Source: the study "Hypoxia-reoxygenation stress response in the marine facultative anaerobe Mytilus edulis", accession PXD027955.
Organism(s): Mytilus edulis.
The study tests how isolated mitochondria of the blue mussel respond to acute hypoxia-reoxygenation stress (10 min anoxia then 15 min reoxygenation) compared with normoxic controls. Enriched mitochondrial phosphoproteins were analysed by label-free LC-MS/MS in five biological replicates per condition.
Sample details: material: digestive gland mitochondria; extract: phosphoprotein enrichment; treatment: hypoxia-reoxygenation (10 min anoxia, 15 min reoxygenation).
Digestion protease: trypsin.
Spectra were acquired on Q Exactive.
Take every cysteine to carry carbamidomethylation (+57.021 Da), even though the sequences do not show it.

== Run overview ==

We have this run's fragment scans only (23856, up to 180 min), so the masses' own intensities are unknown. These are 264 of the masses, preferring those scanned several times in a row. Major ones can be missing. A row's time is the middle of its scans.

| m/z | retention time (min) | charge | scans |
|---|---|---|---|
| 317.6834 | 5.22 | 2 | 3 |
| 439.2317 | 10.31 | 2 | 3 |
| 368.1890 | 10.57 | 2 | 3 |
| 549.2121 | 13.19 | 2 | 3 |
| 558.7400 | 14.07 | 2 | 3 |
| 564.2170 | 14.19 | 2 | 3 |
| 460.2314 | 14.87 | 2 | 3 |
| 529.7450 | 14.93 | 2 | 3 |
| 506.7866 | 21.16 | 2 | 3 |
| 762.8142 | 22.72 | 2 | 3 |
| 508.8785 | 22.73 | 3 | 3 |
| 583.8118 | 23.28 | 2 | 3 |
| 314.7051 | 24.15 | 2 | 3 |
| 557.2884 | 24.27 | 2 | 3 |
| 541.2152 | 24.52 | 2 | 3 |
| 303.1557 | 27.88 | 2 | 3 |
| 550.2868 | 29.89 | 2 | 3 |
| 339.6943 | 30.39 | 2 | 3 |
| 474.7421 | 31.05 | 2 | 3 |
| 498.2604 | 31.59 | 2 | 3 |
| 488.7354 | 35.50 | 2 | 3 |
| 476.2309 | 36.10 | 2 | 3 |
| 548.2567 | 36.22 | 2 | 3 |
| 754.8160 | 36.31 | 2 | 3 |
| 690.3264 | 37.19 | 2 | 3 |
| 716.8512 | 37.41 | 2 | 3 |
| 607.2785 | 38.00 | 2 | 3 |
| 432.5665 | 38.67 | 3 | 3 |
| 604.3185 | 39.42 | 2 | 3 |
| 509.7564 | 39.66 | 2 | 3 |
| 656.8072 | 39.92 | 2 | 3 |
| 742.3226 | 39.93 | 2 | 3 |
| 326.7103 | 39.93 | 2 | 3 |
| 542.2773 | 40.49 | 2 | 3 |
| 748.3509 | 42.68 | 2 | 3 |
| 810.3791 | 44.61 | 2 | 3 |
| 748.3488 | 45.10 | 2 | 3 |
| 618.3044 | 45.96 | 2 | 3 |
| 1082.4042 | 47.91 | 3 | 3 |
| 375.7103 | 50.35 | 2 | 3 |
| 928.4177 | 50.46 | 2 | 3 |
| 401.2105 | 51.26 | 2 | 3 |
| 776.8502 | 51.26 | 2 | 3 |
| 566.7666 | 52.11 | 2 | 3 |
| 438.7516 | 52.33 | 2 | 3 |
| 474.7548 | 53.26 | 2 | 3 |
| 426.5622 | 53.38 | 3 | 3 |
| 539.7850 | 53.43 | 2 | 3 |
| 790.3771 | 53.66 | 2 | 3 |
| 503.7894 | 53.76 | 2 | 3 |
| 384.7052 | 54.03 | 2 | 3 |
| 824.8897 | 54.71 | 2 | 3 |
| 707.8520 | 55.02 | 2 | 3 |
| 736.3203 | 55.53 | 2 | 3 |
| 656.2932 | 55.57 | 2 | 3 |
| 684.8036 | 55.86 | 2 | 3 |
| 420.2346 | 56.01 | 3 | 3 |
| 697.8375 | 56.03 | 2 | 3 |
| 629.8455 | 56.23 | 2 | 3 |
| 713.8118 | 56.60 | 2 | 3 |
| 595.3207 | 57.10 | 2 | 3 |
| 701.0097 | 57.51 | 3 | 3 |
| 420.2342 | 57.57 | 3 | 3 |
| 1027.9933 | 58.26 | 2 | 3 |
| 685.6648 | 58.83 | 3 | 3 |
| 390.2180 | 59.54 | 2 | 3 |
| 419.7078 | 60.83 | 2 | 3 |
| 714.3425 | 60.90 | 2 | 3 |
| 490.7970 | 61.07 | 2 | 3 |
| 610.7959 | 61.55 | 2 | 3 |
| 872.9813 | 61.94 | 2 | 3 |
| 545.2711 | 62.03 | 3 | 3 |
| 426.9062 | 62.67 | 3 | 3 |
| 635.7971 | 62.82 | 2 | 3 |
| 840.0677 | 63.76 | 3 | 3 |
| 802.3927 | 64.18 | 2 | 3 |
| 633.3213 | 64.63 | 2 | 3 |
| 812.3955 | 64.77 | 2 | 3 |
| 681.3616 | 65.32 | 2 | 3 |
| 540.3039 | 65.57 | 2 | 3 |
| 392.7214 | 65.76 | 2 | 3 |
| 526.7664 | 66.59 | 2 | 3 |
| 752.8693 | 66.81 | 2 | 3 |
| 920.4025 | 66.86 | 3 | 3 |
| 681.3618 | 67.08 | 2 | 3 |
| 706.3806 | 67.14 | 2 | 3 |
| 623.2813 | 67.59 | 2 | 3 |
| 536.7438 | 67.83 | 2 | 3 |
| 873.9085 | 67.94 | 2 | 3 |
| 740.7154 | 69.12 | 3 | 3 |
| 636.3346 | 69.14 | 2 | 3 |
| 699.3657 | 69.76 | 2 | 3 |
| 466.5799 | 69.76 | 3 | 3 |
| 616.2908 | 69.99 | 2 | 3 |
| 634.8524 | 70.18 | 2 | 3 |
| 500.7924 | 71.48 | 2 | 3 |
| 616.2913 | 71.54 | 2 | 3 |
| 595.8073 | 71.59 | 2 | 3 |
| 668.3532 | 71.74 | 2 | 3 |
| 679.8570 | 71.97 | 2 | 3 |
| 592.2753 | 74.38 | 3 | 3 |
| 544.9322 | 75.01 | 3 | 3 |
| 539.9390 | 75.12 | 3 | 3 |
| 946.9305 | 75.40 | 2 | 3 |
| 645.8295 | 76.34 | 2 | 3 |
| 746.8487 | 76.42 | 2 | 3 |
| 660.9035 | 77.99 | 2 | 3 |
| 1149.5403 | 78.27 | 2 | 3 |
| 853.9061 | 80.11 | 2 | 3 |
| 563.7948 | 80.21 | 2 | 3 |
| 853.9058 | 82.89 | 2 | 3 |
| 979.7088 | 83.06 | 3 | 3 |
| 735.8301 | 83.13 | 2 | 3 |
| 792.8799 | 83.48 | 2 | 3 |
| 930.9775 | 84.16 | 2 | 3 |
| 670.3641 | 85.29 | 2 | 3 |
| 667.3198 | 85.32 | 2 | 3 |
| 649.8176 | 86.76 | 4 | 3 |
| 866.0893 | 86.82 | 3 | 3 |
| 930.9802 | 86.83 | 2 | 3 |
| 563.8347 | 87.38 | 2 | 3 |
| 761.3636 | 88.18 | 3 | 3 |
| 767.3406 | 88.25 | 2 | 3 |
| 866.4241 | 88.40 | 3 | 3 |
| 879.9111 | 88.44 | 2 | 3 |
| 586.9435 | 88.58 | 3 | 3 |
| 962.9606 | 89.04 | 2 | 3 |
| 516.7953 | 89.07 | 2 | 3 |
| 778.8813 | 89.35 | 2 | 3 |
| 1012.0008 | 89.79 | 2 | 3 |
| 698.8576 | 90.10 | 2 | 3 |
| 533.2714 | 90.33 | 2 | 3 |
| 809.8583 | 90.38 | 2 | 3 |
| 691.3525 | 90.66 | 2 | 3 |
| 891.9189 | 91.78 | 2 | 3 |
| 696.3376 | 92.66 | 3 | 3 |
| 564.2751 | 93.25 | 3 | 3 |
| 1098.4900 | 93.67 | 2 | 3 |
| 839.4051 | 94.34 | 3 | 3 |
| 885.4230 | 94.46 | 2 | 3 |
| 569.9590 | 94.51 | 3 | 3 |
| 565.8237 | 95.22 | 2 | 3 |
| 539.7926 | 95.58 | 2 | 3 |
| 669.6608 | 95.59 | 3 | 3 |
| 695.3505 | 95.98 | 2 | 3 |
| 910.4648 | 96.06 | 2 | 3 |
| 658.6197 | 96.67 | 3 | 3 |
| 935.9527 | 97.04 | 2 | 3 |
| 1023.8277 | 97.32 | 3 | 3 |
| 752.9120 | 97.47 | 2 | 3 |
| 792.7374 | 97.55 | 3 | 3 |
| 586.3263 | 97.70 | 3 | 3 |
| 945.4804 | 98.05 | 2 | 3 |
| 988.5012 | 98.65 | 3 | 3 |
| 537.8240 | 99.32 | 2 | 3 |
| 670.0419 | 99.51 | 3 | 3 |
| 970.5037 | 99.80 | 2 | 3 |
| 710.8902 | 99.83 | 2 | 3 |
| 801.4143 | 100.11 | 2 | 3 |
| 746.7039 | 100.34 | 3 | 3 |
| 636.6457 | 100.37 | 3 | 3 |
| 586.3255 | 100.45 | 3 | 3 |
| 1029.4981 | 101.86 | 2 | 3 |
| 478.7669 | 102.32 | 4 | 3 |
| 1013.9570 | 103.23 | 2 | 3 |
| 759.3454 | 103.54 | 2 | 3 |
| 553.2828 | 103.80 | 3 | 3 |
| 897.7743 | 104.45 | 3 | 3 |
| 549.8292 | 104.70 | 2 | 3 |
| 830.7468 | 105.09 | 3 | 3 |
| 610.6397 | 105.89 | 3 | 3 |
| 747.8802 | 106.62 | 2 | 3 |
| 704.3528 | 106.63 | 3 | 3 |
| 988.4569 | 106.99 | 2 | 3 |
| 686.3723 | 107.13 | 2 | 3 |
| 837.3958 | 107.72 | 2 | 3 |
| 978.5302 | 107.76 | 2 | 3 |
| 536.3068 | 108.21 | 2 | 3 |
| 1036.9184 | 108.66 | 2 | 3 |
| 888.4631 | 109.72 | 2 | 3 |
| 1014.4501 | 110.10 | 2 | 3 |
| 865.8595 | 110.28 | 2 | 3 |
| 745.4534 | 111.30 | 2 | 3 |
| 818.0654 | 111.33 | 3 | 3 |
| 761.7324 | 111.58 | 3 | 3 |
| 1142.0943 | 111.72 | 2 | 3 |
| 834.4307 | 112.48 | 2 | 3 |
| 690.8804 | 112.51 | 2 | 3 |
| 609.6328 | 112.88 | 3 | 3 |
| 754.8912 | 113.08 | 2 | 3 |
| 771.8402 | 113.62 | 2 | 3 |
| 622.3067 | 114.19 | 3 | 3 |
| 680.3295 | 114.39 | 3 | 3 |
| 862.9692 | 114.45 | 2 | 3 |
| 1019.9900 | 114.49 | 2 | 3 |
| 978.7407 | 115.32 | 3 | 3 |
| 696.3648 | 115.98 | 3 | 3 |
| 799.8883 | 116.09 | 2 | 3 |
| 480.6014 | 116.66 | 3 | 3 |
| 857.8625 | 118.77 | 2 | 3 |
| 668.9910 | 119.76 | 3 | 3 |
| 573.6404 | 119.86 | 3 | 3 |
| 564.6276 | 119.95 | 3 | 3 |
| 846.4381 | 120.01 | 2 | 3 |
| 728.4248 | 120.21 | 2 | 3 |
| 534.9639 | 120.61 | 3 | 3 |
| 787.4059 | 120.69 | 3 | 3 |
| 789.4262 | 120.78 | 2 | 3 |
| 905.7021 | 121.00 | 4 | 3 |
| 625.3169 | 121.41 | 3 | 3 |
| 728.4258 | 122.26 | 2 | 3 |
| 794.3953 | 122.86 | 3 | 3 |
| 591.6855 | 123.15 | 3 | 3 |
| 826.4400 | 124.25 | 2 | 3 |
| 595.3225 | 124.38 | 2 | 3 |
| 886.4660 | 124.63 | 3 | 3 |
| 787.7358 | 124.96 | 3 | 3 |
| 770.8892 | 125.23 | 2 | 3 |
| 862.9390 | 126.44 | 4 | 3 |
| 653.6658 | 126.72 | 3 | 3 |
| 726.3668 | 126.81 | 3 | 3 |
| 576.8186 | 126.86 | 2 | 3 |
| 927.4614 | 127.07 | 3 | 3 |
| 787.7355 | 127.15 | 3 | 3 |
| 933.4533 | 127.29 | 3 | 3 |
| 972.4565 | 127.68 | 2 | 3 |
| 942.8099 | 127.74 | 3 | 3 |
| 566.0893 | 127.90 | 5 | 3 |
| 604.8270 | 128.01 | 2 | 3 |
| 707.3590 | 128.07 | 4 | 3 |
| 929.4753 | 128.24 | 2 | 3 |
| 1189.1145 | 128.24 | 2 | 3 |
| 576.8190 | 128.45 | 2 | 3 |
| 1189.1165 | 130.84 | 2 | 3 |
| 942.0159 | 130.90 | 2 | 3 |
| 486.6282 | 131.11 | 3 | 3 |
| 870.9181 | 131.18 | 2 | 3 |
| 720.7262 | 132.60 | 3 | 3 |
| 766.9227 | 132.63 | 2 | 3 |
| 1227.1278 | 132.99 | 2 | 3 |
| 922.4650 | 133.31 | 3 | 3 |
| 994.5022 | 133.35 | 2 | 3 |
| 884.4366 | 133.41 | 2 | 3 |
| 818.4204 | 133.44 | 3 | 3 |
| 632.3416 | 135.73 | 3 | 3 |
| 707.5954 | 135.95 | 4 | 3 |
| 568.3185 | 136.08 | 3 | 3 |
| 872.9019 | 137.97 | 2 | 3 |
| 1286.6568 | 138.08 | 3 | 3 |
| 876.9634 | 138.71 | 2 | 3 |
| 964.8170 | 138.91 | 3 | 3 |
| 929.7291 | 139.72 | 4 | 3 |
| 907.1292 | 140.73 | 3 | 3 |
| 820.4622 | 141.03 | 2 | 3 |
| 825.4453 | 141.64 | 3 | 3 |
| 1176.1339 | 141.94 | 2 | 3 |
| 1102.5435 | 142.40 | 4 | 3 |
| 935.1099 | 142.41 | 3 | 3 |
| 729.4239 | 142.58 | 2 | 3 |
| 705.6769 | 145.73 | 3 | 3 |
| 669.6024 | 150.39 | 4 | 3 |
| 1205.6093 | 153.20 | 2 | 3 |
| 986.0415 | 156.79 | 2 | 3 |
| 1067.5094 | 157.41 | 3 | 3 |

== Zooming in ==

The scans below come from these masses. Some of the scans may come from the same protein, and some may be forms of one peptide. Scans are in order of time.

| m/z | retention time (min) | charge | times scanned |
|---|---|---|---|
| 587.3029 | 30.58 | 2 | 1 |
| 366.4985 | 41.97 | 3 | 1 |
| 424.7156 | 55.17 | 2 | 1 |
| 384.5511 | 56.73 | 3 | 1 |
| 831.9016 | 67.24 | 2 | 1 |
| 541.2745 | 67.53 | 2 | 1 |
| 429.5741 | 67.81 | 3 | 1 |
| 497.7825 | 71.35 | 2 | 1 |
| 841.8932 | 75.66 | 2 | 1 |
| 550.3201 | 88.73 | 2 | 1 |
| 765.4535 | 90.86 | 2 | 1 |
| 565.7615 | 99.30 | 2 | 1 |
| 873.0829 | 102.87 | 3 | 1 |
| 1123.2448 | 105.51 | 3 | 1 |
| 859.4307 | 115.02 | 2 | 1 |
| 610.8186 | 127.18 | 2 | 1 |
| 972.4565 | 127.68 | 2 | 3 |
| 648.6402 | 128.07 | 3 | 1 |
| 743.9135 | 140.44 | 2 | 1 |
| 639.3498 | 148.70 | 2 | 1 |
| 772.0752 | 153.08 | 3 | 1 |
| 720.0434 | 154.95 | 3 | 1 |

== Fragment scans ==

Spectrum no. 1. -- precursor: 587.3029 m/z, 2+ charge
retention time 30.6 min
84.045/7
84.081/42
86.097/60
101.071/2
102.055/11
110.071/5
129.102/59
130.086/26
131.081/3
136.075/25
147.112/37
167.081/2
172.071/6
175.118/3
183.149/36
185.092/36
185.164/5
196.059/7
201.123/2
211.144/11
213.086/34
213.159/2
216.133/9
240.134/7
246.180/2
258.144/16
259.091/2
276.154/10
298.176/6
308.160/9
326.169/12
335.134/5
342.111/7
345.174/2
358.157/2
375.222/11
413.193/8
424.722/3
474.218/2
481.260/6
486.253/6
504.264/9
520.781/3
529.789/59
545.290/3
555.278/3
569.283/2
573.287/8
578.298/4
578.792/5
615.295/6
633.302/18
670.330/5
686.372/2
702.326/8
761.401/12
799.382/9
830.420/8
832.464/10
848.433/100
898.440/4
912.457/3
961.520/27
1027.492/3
What each peak is:
84.045 → imm E-H2O
84.081 → imm K-NH3
86.097 → imm L/I
102.055 → imm E
129.102 → y1-H2O
130.086 → y1-NH3
147.112 → y1
183.149 → int. PI-CO
185.092 → a2
201.123 → int. IS
211.144 → int. PI
213.086 → b2
216.133 → int. SK
258.144 → y2-H2O
259.091 → int. EE
276.154 → y2
298.176 → a3
308.160 → b3-H2O
326.169 → b3
345.174 → int. SKE
358.157 → int. EEV
375.222 → y3
424.722 → y7^2+
474.218 → int. SKEE
481.260 → y8^2+
486.253 → y4-H2O
504.264 → y4
520.781 → y9-H2O^2+
529.789 → y9^2+
578.298 → p-H2O^2+
578.792 → p-NH3^2+
615.295 → y5-H2O
633.302 → y5
761.401 → y6
799.382 → b7
830.420 → y7-H2O
848.433 → y7
898.440 → b8
961.520 → y8
1027.492 → b9
Candidate peptides:
- DPISKEEVEK 0.99

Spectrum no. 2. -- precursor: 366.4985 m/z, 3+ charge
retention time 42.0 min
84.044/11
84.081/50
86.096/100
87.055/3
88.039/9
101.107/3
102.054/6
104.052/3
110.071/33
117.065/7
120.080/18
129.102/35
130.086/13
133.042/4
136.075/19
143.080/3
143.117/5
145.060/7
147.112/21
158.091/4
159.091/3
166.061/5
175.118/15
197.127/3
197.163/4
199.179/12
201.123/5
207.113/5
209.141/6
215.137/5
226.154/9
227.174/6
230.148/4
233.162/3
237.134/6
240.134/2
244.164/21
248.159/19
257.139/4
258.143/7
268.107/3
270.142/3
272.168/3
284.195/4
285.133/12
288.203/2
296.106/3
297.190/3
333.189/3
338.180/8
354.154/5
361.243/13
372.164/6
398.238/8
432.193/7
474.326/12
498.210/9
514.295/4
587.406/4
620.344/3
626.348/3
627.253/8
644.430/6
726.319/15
What each peak is:
84.044 → imm E-H2O
102.054 → imm E
110.071 → imm H
120.080 → imm F
133.042 → imm C(cam)
136.075 → imm Y
158.091 → y1-NH3
175.118 → y1
207.113 → a2
338.180 → y2
354.154 → b3-H2O
372.164 → b3
432.193 → y6^2+
498.210 → y3
627.253 → y4
726.319 → y5
Candidate peptides:
- SFHVECYR 0.99

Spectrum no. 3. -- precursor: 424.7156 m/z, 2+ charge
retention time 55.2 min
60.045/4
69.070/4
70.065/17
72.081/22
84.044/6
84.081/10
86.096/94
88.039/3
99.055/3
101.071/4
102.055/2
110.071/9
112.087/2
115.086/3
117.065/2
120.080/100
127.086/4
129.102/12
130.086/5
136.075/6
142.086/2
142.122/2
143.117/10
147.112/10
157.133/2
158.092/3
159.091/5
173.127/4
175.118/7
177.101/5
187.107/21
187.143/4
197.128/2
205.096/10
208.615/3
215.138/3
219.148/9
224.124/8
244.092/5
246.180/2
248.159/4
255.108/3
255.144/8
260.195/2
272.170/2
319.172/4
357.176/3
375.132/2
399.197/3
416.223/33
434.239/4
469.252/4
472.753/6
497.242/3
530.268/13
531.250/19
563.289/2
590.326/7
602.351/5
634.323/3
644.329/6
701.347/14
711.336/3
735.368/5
What each peak is:
60.045 → imm S
70.065 → imm P
86.096 → imm L/I
88.039 → imm D
112.087 → imm R-NH3
120.080 → imm F
158.092 → y1-NH3
175.118 → y1
177.101 → a2
205.096 → b2
208.615 → y4^2+
255.144 → y2-NH3
272.170 → y2
399.197 → y4-NH3
416.223 → y4
531.250 → y5
644.329 → y6
701.347 → y7
Candidate peptides:
- FGLDGSPR 0.99

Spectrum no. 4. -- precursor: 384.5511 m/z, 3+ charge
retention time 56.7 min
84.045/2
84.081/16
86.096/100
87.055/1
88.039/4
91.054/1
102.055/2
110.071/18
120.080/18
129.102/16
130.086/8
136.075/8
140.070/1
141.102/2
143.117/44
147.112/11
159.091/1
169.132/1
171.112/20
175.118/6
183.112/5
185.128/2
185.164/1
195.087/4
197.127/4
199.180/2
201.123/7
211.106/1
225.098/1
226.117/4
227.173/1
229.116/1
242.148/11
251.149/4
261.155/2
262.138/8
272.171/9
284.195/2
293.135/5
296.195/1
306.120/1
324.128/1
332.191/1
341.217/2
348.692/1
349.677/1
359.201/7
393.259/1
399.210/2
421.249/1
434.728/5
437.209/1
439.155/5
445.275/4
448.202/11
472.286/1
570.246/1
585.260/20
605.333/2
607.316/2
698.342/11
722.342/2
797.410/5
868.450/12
What each peak is:
84.045 → imm E-H2O
84.081 → imm K-NH3
86.096 → imm L/I
88.039 → imm D
102.055 → imm E
110.071 → imm H
129.102 → y1-H2O
130.086 → y1-NH3
143.117 → a2
147.112 → y1
171.112 → b2
185.128 → int. IA
195.087 → int. HG
242.148 → int. GIA
251.149 → int. IH
262.138 → y2
284.195 → b3
293.135 → y5^2+
306.120 → int. HGE-H2O
324.128 → int. HGE
341.217 → int. GIAV
349.677 → y6^2+
399.210 → y7^2+
434.728 → y8^2+
437.209 → int. IHGE
439.155 → int. HGED
448.202 → y4
585.260 → y5
698.342 → y6
797.410 → y7
868.450 → y8
Candidate peptides:
- LGIAVIHGEDK 0.99

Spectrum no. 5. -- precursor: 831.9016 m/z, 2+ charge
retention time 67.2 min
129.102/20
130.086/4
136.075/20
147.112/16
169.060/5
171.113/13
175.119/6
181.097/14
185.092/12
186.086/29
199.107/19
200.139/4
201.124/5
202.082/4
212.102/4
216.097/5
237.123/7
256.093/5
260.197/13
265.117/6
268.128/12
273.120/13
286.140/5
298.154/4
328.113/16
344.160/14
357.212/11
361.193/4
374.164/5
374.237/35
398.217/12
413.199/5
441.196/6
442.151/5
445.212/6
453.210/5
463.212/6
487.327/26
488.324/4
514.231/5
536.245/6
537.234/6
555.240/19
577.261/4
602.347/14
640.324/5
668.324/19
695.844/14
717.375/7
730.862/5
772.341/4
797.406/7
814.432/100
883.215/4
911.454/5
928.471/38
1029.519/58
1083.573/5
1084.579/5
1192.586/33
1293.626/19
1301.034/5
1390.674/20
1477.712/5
What each peak is:
129.102 → y1-H2O
130.086 → y1-NH3
136.075 → imm Y
147.112 → y1
169.060 → b2-NH3
171.113 → int. PT-CO
181.097 → int. PT-H2O
185.092 → int. SP
186.086 → b2
199.107 → int. PT
202.082 → int. NS
212.102 → int. NP
216.097 → int. TN
237.123 → int. TY-CO
256.093 → b3-NH3
260.197 → y2
265.117 → int. TY
268.128 → int. SPT-H2O
273.120 → b3
286.140 → int. SPT
328.113 → int. PDD
357.212 → y3-NH3
374.237 → y3
441.196 → int. PDDI
453.210 → b5-H2O
487.327 → y4
555.240 → int. PDDIN
577.261 → int. PTYTN
602.347 → y5
668.324 → int. PDDINL
695.844 → y12^2+
717.375 → y6
797.406 → y7-NH3
814.432 → y7
911.454 → y8-NH3
928.471 → y8
1029.519 → y9
1192.586 → y10
1293.626 → y11
1390.674 → y12
1477.712 → y13
Candidate peptides:
- ANSPTYTNPDDINLK 0.99

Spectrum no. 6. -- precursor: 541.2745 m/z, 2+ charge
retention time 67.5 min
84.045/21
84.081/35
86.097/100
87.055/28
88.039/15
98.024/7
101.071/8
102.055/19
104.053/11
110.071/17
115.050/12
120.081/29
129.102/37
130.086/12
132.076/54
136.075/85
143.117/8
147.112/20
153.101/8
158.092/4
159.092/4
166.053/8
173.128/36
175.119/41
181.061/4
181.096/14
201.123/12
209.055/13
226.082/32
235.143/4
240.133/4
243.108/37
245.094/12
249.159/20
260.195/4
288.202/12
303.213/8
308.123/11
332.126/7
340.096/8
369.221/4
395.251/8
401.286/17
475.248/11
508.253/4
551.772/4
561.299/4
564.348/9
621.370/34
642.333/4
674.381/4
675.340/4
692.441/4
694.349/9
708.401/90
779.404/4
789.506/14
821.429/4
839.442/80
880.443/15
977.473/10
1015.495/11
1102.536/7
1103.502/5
What each peak is:
84.045 → imm Q-NH3
86.097 → imm L/I
87.055 → a1
101.071 → imm Q
104.053 → imm M
136.075 → imm Y
158.092 → y1-NH3
175.119 → y1
226.082 → b2-NH3
243.108 → b2
288.202 → y2
308.123 → int. SGY
401.286 → y3
475.248 → y8-H2O^2+
564.348 → y4
621.370 → y5
708.401 → y6
821.429 → y7-H2O
839.442 → y7
Candidate peptides:
- NQMSGYLLR 0.99

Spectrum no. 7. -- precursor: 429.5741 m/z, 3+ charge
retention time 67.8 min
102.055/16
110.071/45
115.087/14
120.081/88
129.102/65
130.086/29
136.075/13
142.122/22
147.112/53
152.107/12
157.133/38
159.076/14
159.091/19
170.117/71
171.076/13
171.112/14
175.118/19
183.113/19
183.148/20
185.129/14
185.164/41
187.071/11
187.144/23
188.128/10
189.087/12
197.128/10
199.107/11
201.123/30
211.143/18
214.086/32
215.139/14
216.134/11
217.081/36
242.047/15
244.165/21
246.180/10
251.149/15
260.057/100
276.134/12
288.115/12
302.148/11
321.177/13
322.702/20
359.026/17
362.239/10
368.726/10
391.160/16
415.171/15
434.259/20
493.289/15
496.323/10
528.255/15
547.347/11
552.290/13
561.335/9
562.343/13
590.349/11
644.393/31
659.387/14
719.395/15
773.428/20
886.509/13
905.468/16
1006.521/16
What each peak is:
110.071 → imm H
129.102 → y1-H2O
130.086 → y1-NH3
136.075 → imm Y
147.112 → y1
187.144 → a2
197.128 → b2-H2O
215.139 → b2
246.180 → y2
496.323 → y4
659.387 → y5
773.428 → y6
886.509 → y7
Candidate peptides:
- LTDALNYHLVK 0.99

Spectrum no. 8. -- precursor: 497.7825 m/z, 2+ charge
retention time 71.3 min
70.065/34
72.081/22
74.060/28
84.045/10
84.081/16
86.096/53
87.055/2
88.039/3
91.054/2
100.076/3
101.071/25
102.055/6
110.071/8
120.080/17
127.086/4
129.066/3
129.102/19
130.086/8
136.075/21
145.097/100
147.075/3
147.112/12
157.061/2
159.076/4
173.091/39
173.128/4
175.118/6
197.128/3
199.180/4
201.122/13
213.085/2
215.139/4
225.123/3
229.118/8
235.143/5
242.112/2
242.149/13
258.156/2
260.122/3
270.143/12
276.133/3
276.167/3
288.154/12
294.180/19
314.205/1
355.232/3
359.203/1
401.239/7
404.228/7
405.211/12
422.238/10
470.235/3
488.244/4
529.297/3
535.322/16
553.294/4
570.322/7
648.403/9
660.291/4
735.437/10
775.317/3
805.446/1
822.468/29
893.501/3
What each peak is:
74.060 → a1
84.045 → imm Q-NH3
84.081 → imm K-NH3
86.096 → imm L/I
101.071 → imm Q
120.080 → imm F
129.102 → y1-H2O
130.086 → y1-NH3
145.097 → a2
147.112 → y1
159.076 → int. AS
173.091 → b2
173.128 → int. SL-CO
201.122 → int. SL
242.112 → b3-H2O
242.149 → int. LQ
260.122 → b3
270.143 → int. SSL-H2O
276.133 → int. QF
276.167 → y2-H2O
288.154 → int. SSL
294.180 → y2
314.205 → int. SLL
355.232 → int. LLQ
401.239 → int. SSLL
404.228 → y3-H2O
405.211 → y3-NH3
422.238 → y3
535.322 → y4
648.403 → y5
735.437 → y6
805.446 → y7-NH3
822.468 → y7
893.501 → y8
Candidate peptides:
- TASSLLQFK 0.99

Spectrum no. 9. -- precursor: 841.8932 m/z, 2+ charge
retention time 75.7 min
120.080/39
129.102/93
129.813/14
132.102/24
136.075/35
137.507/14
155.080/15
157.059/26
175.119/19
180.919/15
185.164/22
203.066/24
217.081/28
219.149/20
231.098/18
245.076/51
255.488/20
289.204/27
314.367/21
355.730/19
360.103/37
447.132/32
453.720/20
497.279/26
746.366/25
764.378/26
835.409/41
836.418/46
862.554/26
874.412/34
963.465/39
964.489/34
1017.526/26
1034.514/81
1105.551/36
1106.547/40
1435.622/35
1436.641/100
What each peak is:
132.102 → y1
136.075 → imm Y
360.103 → int. DED
447.132 → int. SDED
746.366 → b6-H2O
764.378 → b6
835.409 → b7
963.465 → b8
1034.514 → b9
1105.551 → b10
1106.547 → b10 M+1
1436.641 → b13
Candidate peptides:
- KYELTEAQAASDEDL 0.99

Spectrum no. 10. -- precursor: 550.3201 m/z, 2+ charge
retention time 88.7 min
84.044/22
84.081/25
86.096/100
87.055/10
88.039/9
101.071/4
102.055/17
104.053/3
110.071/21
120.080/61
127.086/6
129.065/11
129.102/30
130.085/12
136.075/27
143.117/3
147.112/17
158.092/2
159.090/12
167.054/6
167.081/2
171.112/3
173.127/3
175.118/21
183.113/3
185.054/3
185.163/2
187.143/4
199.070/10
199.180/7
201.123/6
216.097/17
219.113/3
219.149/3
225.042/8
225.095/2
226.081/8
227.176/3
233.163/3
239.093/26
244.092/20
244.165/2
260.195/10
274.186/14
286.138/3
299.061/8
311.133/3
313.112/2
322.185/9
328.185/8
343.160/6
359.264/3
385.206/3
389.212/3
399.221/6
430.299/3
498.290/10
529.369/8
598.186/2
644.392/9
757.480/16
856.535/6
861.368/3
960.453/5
What each peak is:
84.044 → imm E-H2O
84.081 → imm K-NH3
86.096 → imm L/I
87.055 → a1
88.039 → imm D
102.055 → imm E
129.102 → y1-H2O
130.085 → y1-NH3
147.112 → y1
216.097 → a2
226.081 → b2-H2O
244.092 → b2
260.195 → y2
286.138 → int. DVA
328.185 → int. VLD
343.160 → b3
359.264 → y3
385.206 → int. DVAV
399.221 → int. LDVA
430.299 → y4
529.369 → y5
644.392 → y6
757.480 → y7
856.535 → y8
Candidate peptides:
- NEVLDVAVLK 0.99

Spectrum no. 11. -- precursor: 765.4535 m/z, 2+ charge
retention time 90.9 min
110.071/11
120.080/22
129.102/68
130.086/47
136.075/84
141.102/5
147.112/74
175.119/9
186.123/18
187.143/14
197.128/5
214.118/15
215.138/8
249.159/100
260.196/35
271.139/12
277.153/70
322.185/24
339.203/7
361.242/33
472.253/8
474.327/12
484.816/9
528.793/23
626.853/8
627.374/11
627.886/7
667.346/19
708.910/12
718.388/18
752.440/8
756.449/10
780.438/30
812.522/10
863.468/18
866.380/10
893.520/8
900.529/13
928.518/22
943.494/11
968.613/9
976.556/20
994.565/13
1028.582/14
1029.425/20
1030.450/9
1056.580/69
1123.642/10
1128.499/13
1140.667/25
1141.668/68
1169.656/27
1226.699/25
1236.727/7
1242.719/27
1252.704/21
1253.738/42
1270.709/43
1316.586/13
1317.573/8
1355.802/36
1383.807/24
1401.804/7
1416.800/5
What each peak is:
129.102 → y1-H2O
130.086 → y1-NH3
136.075 → imm Y
147.112 → y1
187.143 → int. IT-CO
197.128 → int. IT-H2O
215.138 → int. IT
249.159 → a2
260.196 → y2
277.153 → b2
339.203 → int. PIQ
361.242 → y3
474.327 → y4
484.816 → y8^2+
528.793 → b9^2+
626.853 → b11-H2O^2+
627.374 → y11^2+
708.910 → y12^2+
718.388 → b6
756.449 → p-H2O^2+
812.522 → y7
900.529 → a8
928.518 → b8
968.613 → y8
1028.582 → a9
1056.580 → b9
1123.642 → y10-NH3
1140.667 → y10
1141.668 → a10
1169.656 → b10
1236.727 → y11-NH3
1242.719 → a11
1252.704 → b11-H2O
1253.738 → y11
1270.709 → b11
1355.802 → a12
1383.807 → b12
1416.800 → y12
Candidate peptides:
- LYLGDRPIQITLK 0.99

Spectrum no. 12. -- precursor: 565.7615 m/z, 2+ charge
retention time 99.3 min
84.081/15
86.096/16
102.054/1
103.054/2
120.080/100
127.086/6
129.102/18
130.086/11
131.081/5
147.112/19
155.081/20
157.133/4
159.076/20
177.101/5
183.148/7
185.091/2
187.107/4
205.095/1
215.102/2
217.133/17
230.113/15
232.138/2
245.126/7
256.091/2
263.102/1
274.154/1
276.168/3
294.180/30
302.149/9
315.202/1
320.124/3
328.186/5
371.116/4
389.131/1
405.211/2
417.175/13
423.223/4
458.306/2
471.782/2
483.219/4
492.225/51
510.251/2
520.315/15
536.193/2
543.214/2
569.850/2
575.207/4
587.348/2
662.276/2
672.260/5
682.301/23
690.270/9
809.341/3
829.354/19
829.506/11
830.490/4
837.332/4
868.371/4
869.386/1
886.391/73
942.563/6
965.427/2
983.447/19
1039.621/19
What each peak is: none made
Candidate peptides: no reliable match

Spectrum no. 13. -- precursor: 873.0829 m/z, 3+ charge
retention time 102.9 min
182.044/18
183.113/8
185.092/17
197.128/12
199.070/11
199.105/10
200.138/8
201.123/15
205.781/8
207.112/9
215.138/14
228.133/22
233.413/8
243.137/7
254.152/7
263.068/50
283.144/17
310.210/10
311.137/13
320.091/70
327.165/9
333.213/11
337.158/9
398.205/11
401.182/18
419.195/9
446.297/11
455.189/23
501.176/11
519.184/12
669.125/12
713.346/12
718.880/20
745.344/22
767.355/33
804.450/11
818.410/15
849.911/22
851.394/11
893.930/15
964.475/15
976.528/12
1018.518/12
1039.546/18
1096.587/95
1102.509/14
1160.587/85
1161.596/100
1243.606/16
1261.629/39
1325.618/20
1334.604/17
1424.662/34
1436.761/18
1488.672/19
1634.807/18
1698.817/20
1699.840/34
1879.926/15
What each peak is:
199.070 → b2-CH4SO
215.138 → y4-NH3^2+
263.068 → b2
320.091 → b3
333.213 → y3
446.297 → y4
455.189 → b6-CH4SO
501.176 → b6-H2O
519.184 → b6
804.450 → y7
849.911 → y15^2+
976.528 → y9
1261.629 → y12-CH4SO
1325.618 → y12
1488.672 → y13
1698.817 → y15
Candidate peptides:
- DM(ox)GAGAISLSPIYSM(ox)DATKDDLSVK 0.90

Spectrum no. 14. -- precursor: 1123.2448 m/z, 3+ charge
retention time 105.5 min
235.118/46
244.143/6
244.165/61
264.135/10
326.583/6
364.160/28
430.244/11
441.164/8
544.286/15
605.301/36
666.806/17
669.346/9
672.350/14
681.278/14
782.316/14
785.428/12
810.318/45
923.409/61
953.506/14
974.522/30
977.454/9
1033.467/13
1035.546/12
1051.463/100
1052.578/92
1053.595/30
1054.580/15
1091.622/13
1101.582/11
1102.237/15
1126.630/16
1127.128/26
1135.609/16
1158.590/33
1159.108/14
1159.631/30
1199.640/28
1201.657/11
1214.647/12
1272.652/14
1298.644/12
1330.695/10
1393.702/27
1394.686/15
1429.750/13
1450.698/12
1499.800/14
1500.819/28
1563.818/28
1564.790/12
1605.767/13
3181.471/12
What each peak is:
235.118 → int. PH
244.165 → y2
264.135 → y4-NH3^2+
364.160 → int. EPH
430.244 → y3
544.286 → y4
605.301 → int. PHELQ
666.806 → b12-H2O^2+
672.350 → y5
681.278 → b6
785.428 → y6
810.318 → b7
923.409 → b8
1033.467 → b9-H2O
1035.546 → y9-NH3
1051.463 → b9
1052.578 → y9
1101.582 → y21-NH3^2+
1199.640 → y10
1393.702 → y12
1499.800 → y14-CH4SO
1563.818 → y14
1605.767 → b15
Candidate peptides:
- STEEPHELQPTTVVGVVGIGHM(ox)PGIIQNWPK with an M+1 precursor 0.90

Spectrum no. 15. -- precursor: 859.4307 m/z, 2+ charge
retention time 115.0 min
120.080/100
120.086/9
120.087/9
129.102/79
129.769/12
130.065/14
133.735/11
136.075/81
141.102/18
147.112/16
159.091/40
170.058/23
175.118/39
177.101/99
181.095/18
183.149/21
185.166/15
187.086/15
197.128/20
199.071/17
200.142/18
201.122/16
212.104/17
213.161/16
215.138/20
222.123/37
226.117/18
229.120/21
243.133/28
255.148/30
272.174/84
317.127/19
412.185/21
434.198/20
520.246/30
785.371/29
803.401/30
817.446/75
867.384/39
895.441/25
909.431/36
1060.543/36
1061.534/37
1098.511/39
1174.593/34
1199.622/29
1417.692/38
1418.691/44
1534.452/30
What each peak is:
159.091 → imm W
175.118 → y1
272.174 → a2
520.246 → y5
817.446 → y8
1060.543 → y10
1417.692 → y13
1418.691 → y13 M+1
Candidate peptides:
- WIEDLNEAIISSGNR with an M+1 precursor 0.85

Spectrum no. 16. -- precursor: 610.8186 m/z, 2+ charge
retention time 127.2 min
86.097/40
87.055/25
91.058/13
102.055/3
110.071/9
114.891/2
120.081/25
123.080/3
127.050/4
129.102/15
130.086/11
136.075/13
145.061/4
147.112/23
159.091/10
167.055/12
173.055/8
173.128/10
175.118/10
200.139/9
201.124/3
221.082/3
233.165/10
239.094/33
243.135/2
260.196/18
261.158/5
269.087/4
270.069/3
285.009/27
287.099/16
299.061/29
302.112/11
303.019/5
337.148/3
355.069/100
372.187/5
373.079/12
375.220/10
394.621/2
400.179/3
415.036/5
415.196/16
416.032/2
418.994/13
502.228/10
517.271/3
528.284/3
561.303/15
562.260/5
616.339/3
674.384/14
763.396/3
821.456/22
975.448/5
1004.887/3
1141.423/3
What each peak is:
86.097 → imm L/I
87.055 → imm N
120.081 → imm F
129.102 → y1-H2O
130.086 → y1-NH3
145.061 → a2
147.112 → y1
159.091 → imm W
173.055 → b2
260.196 → y2
269.087 → b3-H2O
270.069 → b3-NH3
287.099 → b3
372.187 → a4
375.220 → y3
400.179 → b4
415.196 → int. IWD
561.303 → y4
562.260 → int. FIWD
674.384 → y5
821.456 → y6
Candidate peptides:
- GDNLFIWDIK 0.99

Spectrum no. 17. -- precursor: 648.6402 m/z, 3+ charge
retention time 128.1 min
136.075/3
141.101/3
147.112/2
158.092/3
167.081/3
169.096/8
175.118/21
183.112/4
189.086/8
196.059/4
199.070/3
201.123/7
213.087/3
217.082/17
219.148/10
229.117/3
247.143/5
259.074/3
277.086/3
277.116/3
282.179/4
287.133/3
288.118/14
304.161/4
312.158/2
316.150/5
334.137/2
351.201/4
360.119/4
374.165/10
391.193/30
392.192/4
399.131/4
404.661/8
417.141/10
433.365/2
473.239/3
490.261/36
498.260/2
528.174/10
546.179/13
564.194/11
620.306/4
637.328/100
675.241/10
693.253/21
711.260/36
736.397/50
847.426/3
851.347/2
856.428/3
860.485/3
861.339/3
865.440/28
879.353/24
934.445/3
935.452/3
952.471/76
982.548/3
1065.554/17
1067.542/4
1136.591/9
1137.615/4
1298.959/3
What each peak is:
141.101 → int. PA-CO
158.092 → y1-NH3
169.096 → int. PA
175.118 → y1
183.112 → int. LS-H2O
189.086 → int. SE-CO
199.070 → int. SE-H2O
201.123 → int. LS
213.087 → b2-CH4SO
217.082 → int. SE
219.148 → int. VF-CO
229.117 → int. EV
247.143 → int. VF
259.074 → b2-H2O
277.086 → b2
277.116 → int. EF
282.179 → int. PAL
287.133 → y2-NH3
288.118 → int. TGE
304.161 → y2
316.150 → int. SEV
334.137 → int. GEF
360.119 → b3-H2O
374.165 → y3-NH3
391.193 → y3
417.141 → b4-H2O
490.261 → y4
546.179 → b5-H2O
564.194 → b5
620.306 → y5-NH3
637.328 → y5
693.253 → b6-H2O
711.260 → b6
736.397 → y6
847.426 → y7-H2O
861.339 → b8-H2O
865.440 → y7
879.353 → b8
935.452 → y8-NH3
952.471 → y8
1065.554 → y9
1136.591 → y10
Candidate peptides:
- EM(ox)TGEFPALSEVFVSER 0.99

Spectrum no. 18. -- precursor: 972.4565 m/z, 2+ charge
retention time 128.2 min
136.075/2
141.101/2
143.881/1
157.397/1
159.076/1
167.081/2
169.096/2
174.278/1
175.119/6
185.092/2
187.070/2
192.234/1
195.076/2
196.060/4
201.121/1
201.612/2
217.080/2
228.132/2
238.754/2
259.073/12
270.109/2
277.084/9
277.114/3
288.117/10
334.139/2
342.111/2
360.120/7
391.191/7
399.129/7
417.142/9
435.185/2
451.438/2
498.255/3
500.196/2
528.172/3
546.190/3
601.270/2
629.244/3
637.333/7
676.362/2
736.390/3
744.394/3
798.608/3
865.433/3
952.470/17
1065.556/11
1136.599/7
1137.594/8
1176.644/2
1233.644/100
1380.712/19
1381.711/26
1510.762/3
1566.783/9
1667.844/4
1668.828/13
The same neutral mass as scan 17, at another charge and at about the same time. The peaks in common include scan 17's y1, y3, y5, y6, y7, y8, y9 and y10.
What each peak is:
141.101 → int. PA-CO
159.076 → int. TG
169.096 → int. PA
175.119 → y1
187.070 → int. GE
201.121 → int. LS
217.080 → int. SE
259.073 → b2-H2O
270.109 → int. TGE-H2O
277.084 → b2
288.117 → int. TGE
334.139 → int. GEF
360.120 → b3-H2O
391.191 → y3
417.142 → b4-H2O
435.185 → int. TGEF
498.255 → int. PALSE
500.196 → b5-CH4SO
546.190 → b5-H2O
637.333 → y5
736.390 → y6
865.433 → y7
952.470 → y8
1065.556 → y9
1136.599 → y10
1137.594 → y10 M+1
1233.644 → y11
1380.712 → y12
1381.711 → y12 M+1
1566.783 → y14
1667.844 → y15
Candidate peptides:
- EM(ox)TGEFPALSEVFVSER 0.99

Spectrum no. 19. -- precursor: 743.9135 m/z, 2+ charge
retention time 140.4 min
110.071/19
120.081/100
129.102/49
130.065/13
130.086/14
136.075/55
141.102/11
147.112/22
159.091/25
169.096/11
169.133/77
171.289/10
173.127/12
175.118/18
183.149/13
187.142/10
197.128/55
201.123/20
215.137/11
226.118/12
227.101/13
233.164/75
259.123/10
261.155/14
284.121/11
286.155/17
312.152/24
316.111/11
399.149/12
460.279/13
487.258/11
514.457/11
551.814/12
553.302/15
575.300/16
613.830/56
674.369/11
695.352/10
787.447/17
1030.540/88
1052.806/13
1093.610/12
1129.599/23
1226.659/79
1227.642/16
What each peak is:
120.081 → imm F
129.102 → y1-H2O
130.086 → y1-NH3
147.112 → y1
169.133 → int. PV-CO
197.128 → int. PV
233.164 → a2
261.155 → b2
312.152 → int. PVD
316.111 → int. DEA
460.279 → y4
575.300 → y5
613.830 → y11^2+
674.369 → y6
787.447 → y7
1030.540 → y9
1129.599 → y10
1226.659 → y11
1227.642 → b11
Candidate peptides:
- IFPVDQLVDEAIK 0.99

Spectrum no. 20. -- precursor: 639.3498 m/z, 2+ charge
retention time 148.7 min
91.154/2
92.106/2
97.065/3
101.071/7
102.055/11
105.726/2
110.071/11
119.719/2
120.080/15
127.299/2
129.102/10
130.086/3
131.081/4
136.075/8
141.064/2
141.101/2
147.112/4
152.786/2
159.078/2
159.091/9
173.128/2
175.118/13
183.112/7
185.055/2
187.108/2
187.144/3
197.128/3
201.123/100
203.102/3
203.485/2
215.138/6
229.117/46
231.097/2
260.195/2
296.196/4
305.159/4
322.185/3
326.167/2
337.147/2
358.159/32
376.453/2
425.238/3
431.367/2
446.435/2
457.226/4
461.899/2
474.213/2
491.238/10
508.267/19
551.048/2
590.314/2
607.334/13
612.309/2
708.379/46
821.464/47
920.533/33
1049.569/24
What each peak is:
102.055 → imm E
120.080 → imm F
159.091 → imm W
175.118 → y1
187.144 → int. IT-CO
197.128 → int. IT-H2O
201.123 → a2
215.138 → int. IT
229.117 → b2
305.159 → y2-NH3
322.185 → y2
358.159 → b3
457.226 → b4
491.238 → y3-NH3
508.267 → y3
607.334 → y4
708.379 → y5
821.464 → y6
920.533 → y7
1049.569 → y8
Candidate peptides:
- DLEVITVWFR 0.99

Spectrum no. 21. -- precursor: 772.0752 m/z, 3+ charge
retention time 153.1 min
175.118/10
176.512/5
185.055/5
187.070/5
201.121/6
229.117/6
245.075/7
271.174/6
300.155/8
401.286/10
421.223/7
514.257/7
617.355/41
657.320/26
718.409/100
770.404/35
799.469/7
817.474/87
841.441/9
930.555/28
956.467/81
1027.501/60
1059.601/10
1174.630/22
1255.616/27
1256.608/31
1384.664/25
What each peak is:
175.118 → y1
187.070 → int. AD
201.121 → int. VT
229.117 → int. LD
245.075 → int. DE
271.174 → y2-NH3
300.155 → int. LAD
401.286 → y3
421.223 → b7^2+
514.257 → b9^2+
617.355 → y5
657.320 → b5
718.409 → y6
770.404 → b6
799.469 → y7-H2O
817.474 → y7
841.441 → b7
930.555 → y8
956.467 → b8
1027.501 → b9
1059.601 → y9
1174.630 → y10
1255.616 → b11
1384.664 → b12
Candidate peptides:
- RLEEELADALDELVTSEILR 0.99

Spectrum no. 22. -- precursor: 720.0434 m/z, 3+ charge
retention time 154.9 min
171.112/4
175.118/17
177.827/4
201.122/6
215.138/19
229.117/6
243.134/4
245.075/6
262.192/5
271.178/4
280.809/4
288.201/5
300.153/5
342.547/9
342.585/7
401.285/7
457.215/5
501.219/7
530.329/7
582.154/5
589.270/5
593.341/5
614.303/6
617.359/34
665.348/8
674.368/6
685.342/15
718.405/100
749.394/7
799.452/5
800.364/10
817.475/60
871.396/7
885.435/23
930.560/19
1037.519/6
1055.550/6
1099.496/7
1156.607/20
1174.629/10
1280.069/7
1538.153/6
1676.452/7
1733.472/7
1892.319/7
Compared with scan 21, the neutral mass is about 156.10 Da lighter. Shared peaks include scan 21's y1, y3, y5, y6, y7, y8 and y10. Shifted by that mass: that scan's b5 to 501.219 (b4 here), b6 to 614.303 (b5 here), b7 to 685.342 (b6 here), b8 to 800.364 (b7 here), b9 to 871.396 (b8 here).
What each peak is:
175.118 → y1
201.122 → int. VT
215.138 → a2
229.117 → int. LD
243.134 → b2
245.075 → int. DE
271.178 → y2-NH3
288.201 → y2
300.153 → int. LAD
401.285 → y3
501.219 → b4
530.329 → y4
614.303 → b5
617.359 → y5
685.342 → b6
718.405 → y6
799.452 → y7-H2O
800.364 → b7
817.475 → y7
871.396 → b8
930.560 → y8
1099.496 → b10
1156.607 → y10-H2O
1174.629 → y10
Candidate peptides:
- LEEELADALDELVTSEILR 0.99

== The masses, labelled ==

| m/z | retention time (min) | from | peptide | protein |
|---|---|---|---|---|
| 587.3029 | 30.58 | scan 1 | DPISKEEVEK | TraB domain-containing protein (A0A8S3RWN0) |
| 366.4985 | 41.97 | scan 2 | SFHVECYR | LPP (A0A8S3UU64) |
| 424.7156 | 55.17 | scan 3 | FGLDGSPR | UBE2Q (A0A8S3SRH1) |
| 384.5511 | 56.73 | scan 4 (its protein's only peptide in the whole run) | LGIAVIHGEDK | Ribose-phosphate pyrophosphokinase N-terminal domain-containing protein (A0A8S3R6Y6) (rests on one peptide) |
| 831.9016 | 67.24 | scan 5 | ANSPTYTNPDDINLK | SLC3A1 (A0A8S3RII7) |
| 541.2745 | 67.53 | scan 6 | NQMSGYLLR | FARP2 (A0A8S3SE99) |
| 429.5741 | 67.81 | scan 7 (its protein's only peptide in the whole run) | LTDALNYHLVK | TGFBI (A0A8S3QHE4) (rests on one peptide) |
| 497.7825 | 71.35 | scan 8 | TASSLLQFK | FARP2 (A0A8S3SE99) |
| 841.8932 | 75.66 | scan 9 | KYELTEAQAASDEDL | Peptidyl-prolyl cis-trans isomerase (A0A8S3SH88) |
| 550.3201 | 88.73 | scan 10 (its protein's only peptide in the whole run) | NEVLDVAVLK | Death domain-containing protein (A0A8S3RTZ5) (rests on one peptide) |
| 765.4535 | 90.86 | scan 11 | LYLGDRPIQITLK | TraB domain-containing protein (A0A8S3RWN0) |
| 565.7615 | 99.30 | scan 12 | unlabelled | - |
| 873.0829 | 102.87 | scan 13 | DM(ox)GAGAISLSPIYSM(ox)DATKDDLSVK | SLC3A1 (A0A8S3RII7) |
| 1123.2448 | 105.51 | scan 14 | STEEPHELQPTTVVGVVGIGHM(ox)PGIIQNWPK with an M+1 precursor | TraB domain-containing protein (A0A8S3RWN0) |
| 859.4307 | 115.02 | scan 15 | WIEDLNEAIISSGNR with an M+1 precursor | FARP2 (A0A8S3SE99) |
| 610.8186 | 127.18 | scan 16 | GDNLFIWDIK | UBE2Q (A0A8S3SRH1) |
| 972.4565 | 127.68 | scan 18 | EM(ox)TGEFPALSEVFVSER | TraB domain-containing protein (A0A8S3RWN0) |
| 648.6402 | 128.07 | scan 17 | EM(ox)TGEFPALSEVFVSER | TraB domain-containing protein (A0A8S3RWN0) |
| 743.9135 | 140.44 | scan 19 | IFPVDQLVDEAIK | Enoyl-CoA hydratase, mitochondrial (A0A8S3PU57) |
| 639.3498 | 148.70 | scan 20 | DLEVITVWFR | FARP2 (A0A8S3SE99) |
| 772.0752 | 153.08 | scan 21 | RLEEELADALDELVTSEILR | GPAT1_2 (A0A8S3TXP2) |
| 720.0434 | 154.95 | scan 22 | LEEELADALDELVTSEILR | GPAT1_2 (A0A8S3TXP2) |

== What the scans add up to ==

- Scans 1, 11, 14, 17 and 18: 4 peptides of TraB domain-containing protein (MEDL_27325, A0A8S3RWN0). These scans cover residues 189-201, 224-233, 246-262 and 279-309 of its 363 residues.
- Scans 3 and 16: 2 peptides of UBE2Q (MEDL_34767, A0A8S3SRH1). These scans cover residues 185-202 of its 655 residues.
- Scans 5 and 13: 2 peptides of SLC3A1 (MEDL_23333, A0A8S3RII7). These scans cover residues 19-33 and 143-167 of its 623 residues.
- Scans 6, 8, 15 and 20: 4 peptides of FARP2 (MEDL_32706, A0A8S3SE99). These scans cover residues 95-104, 307-315, 363-377 and 442-450 of its 555 residues.
- Scans 21 and 22: 2 peptides of GPAT1_2 (MEDL_51170, A0A8S3TXP2). These scans cover residues 368-387 of its 464 residues.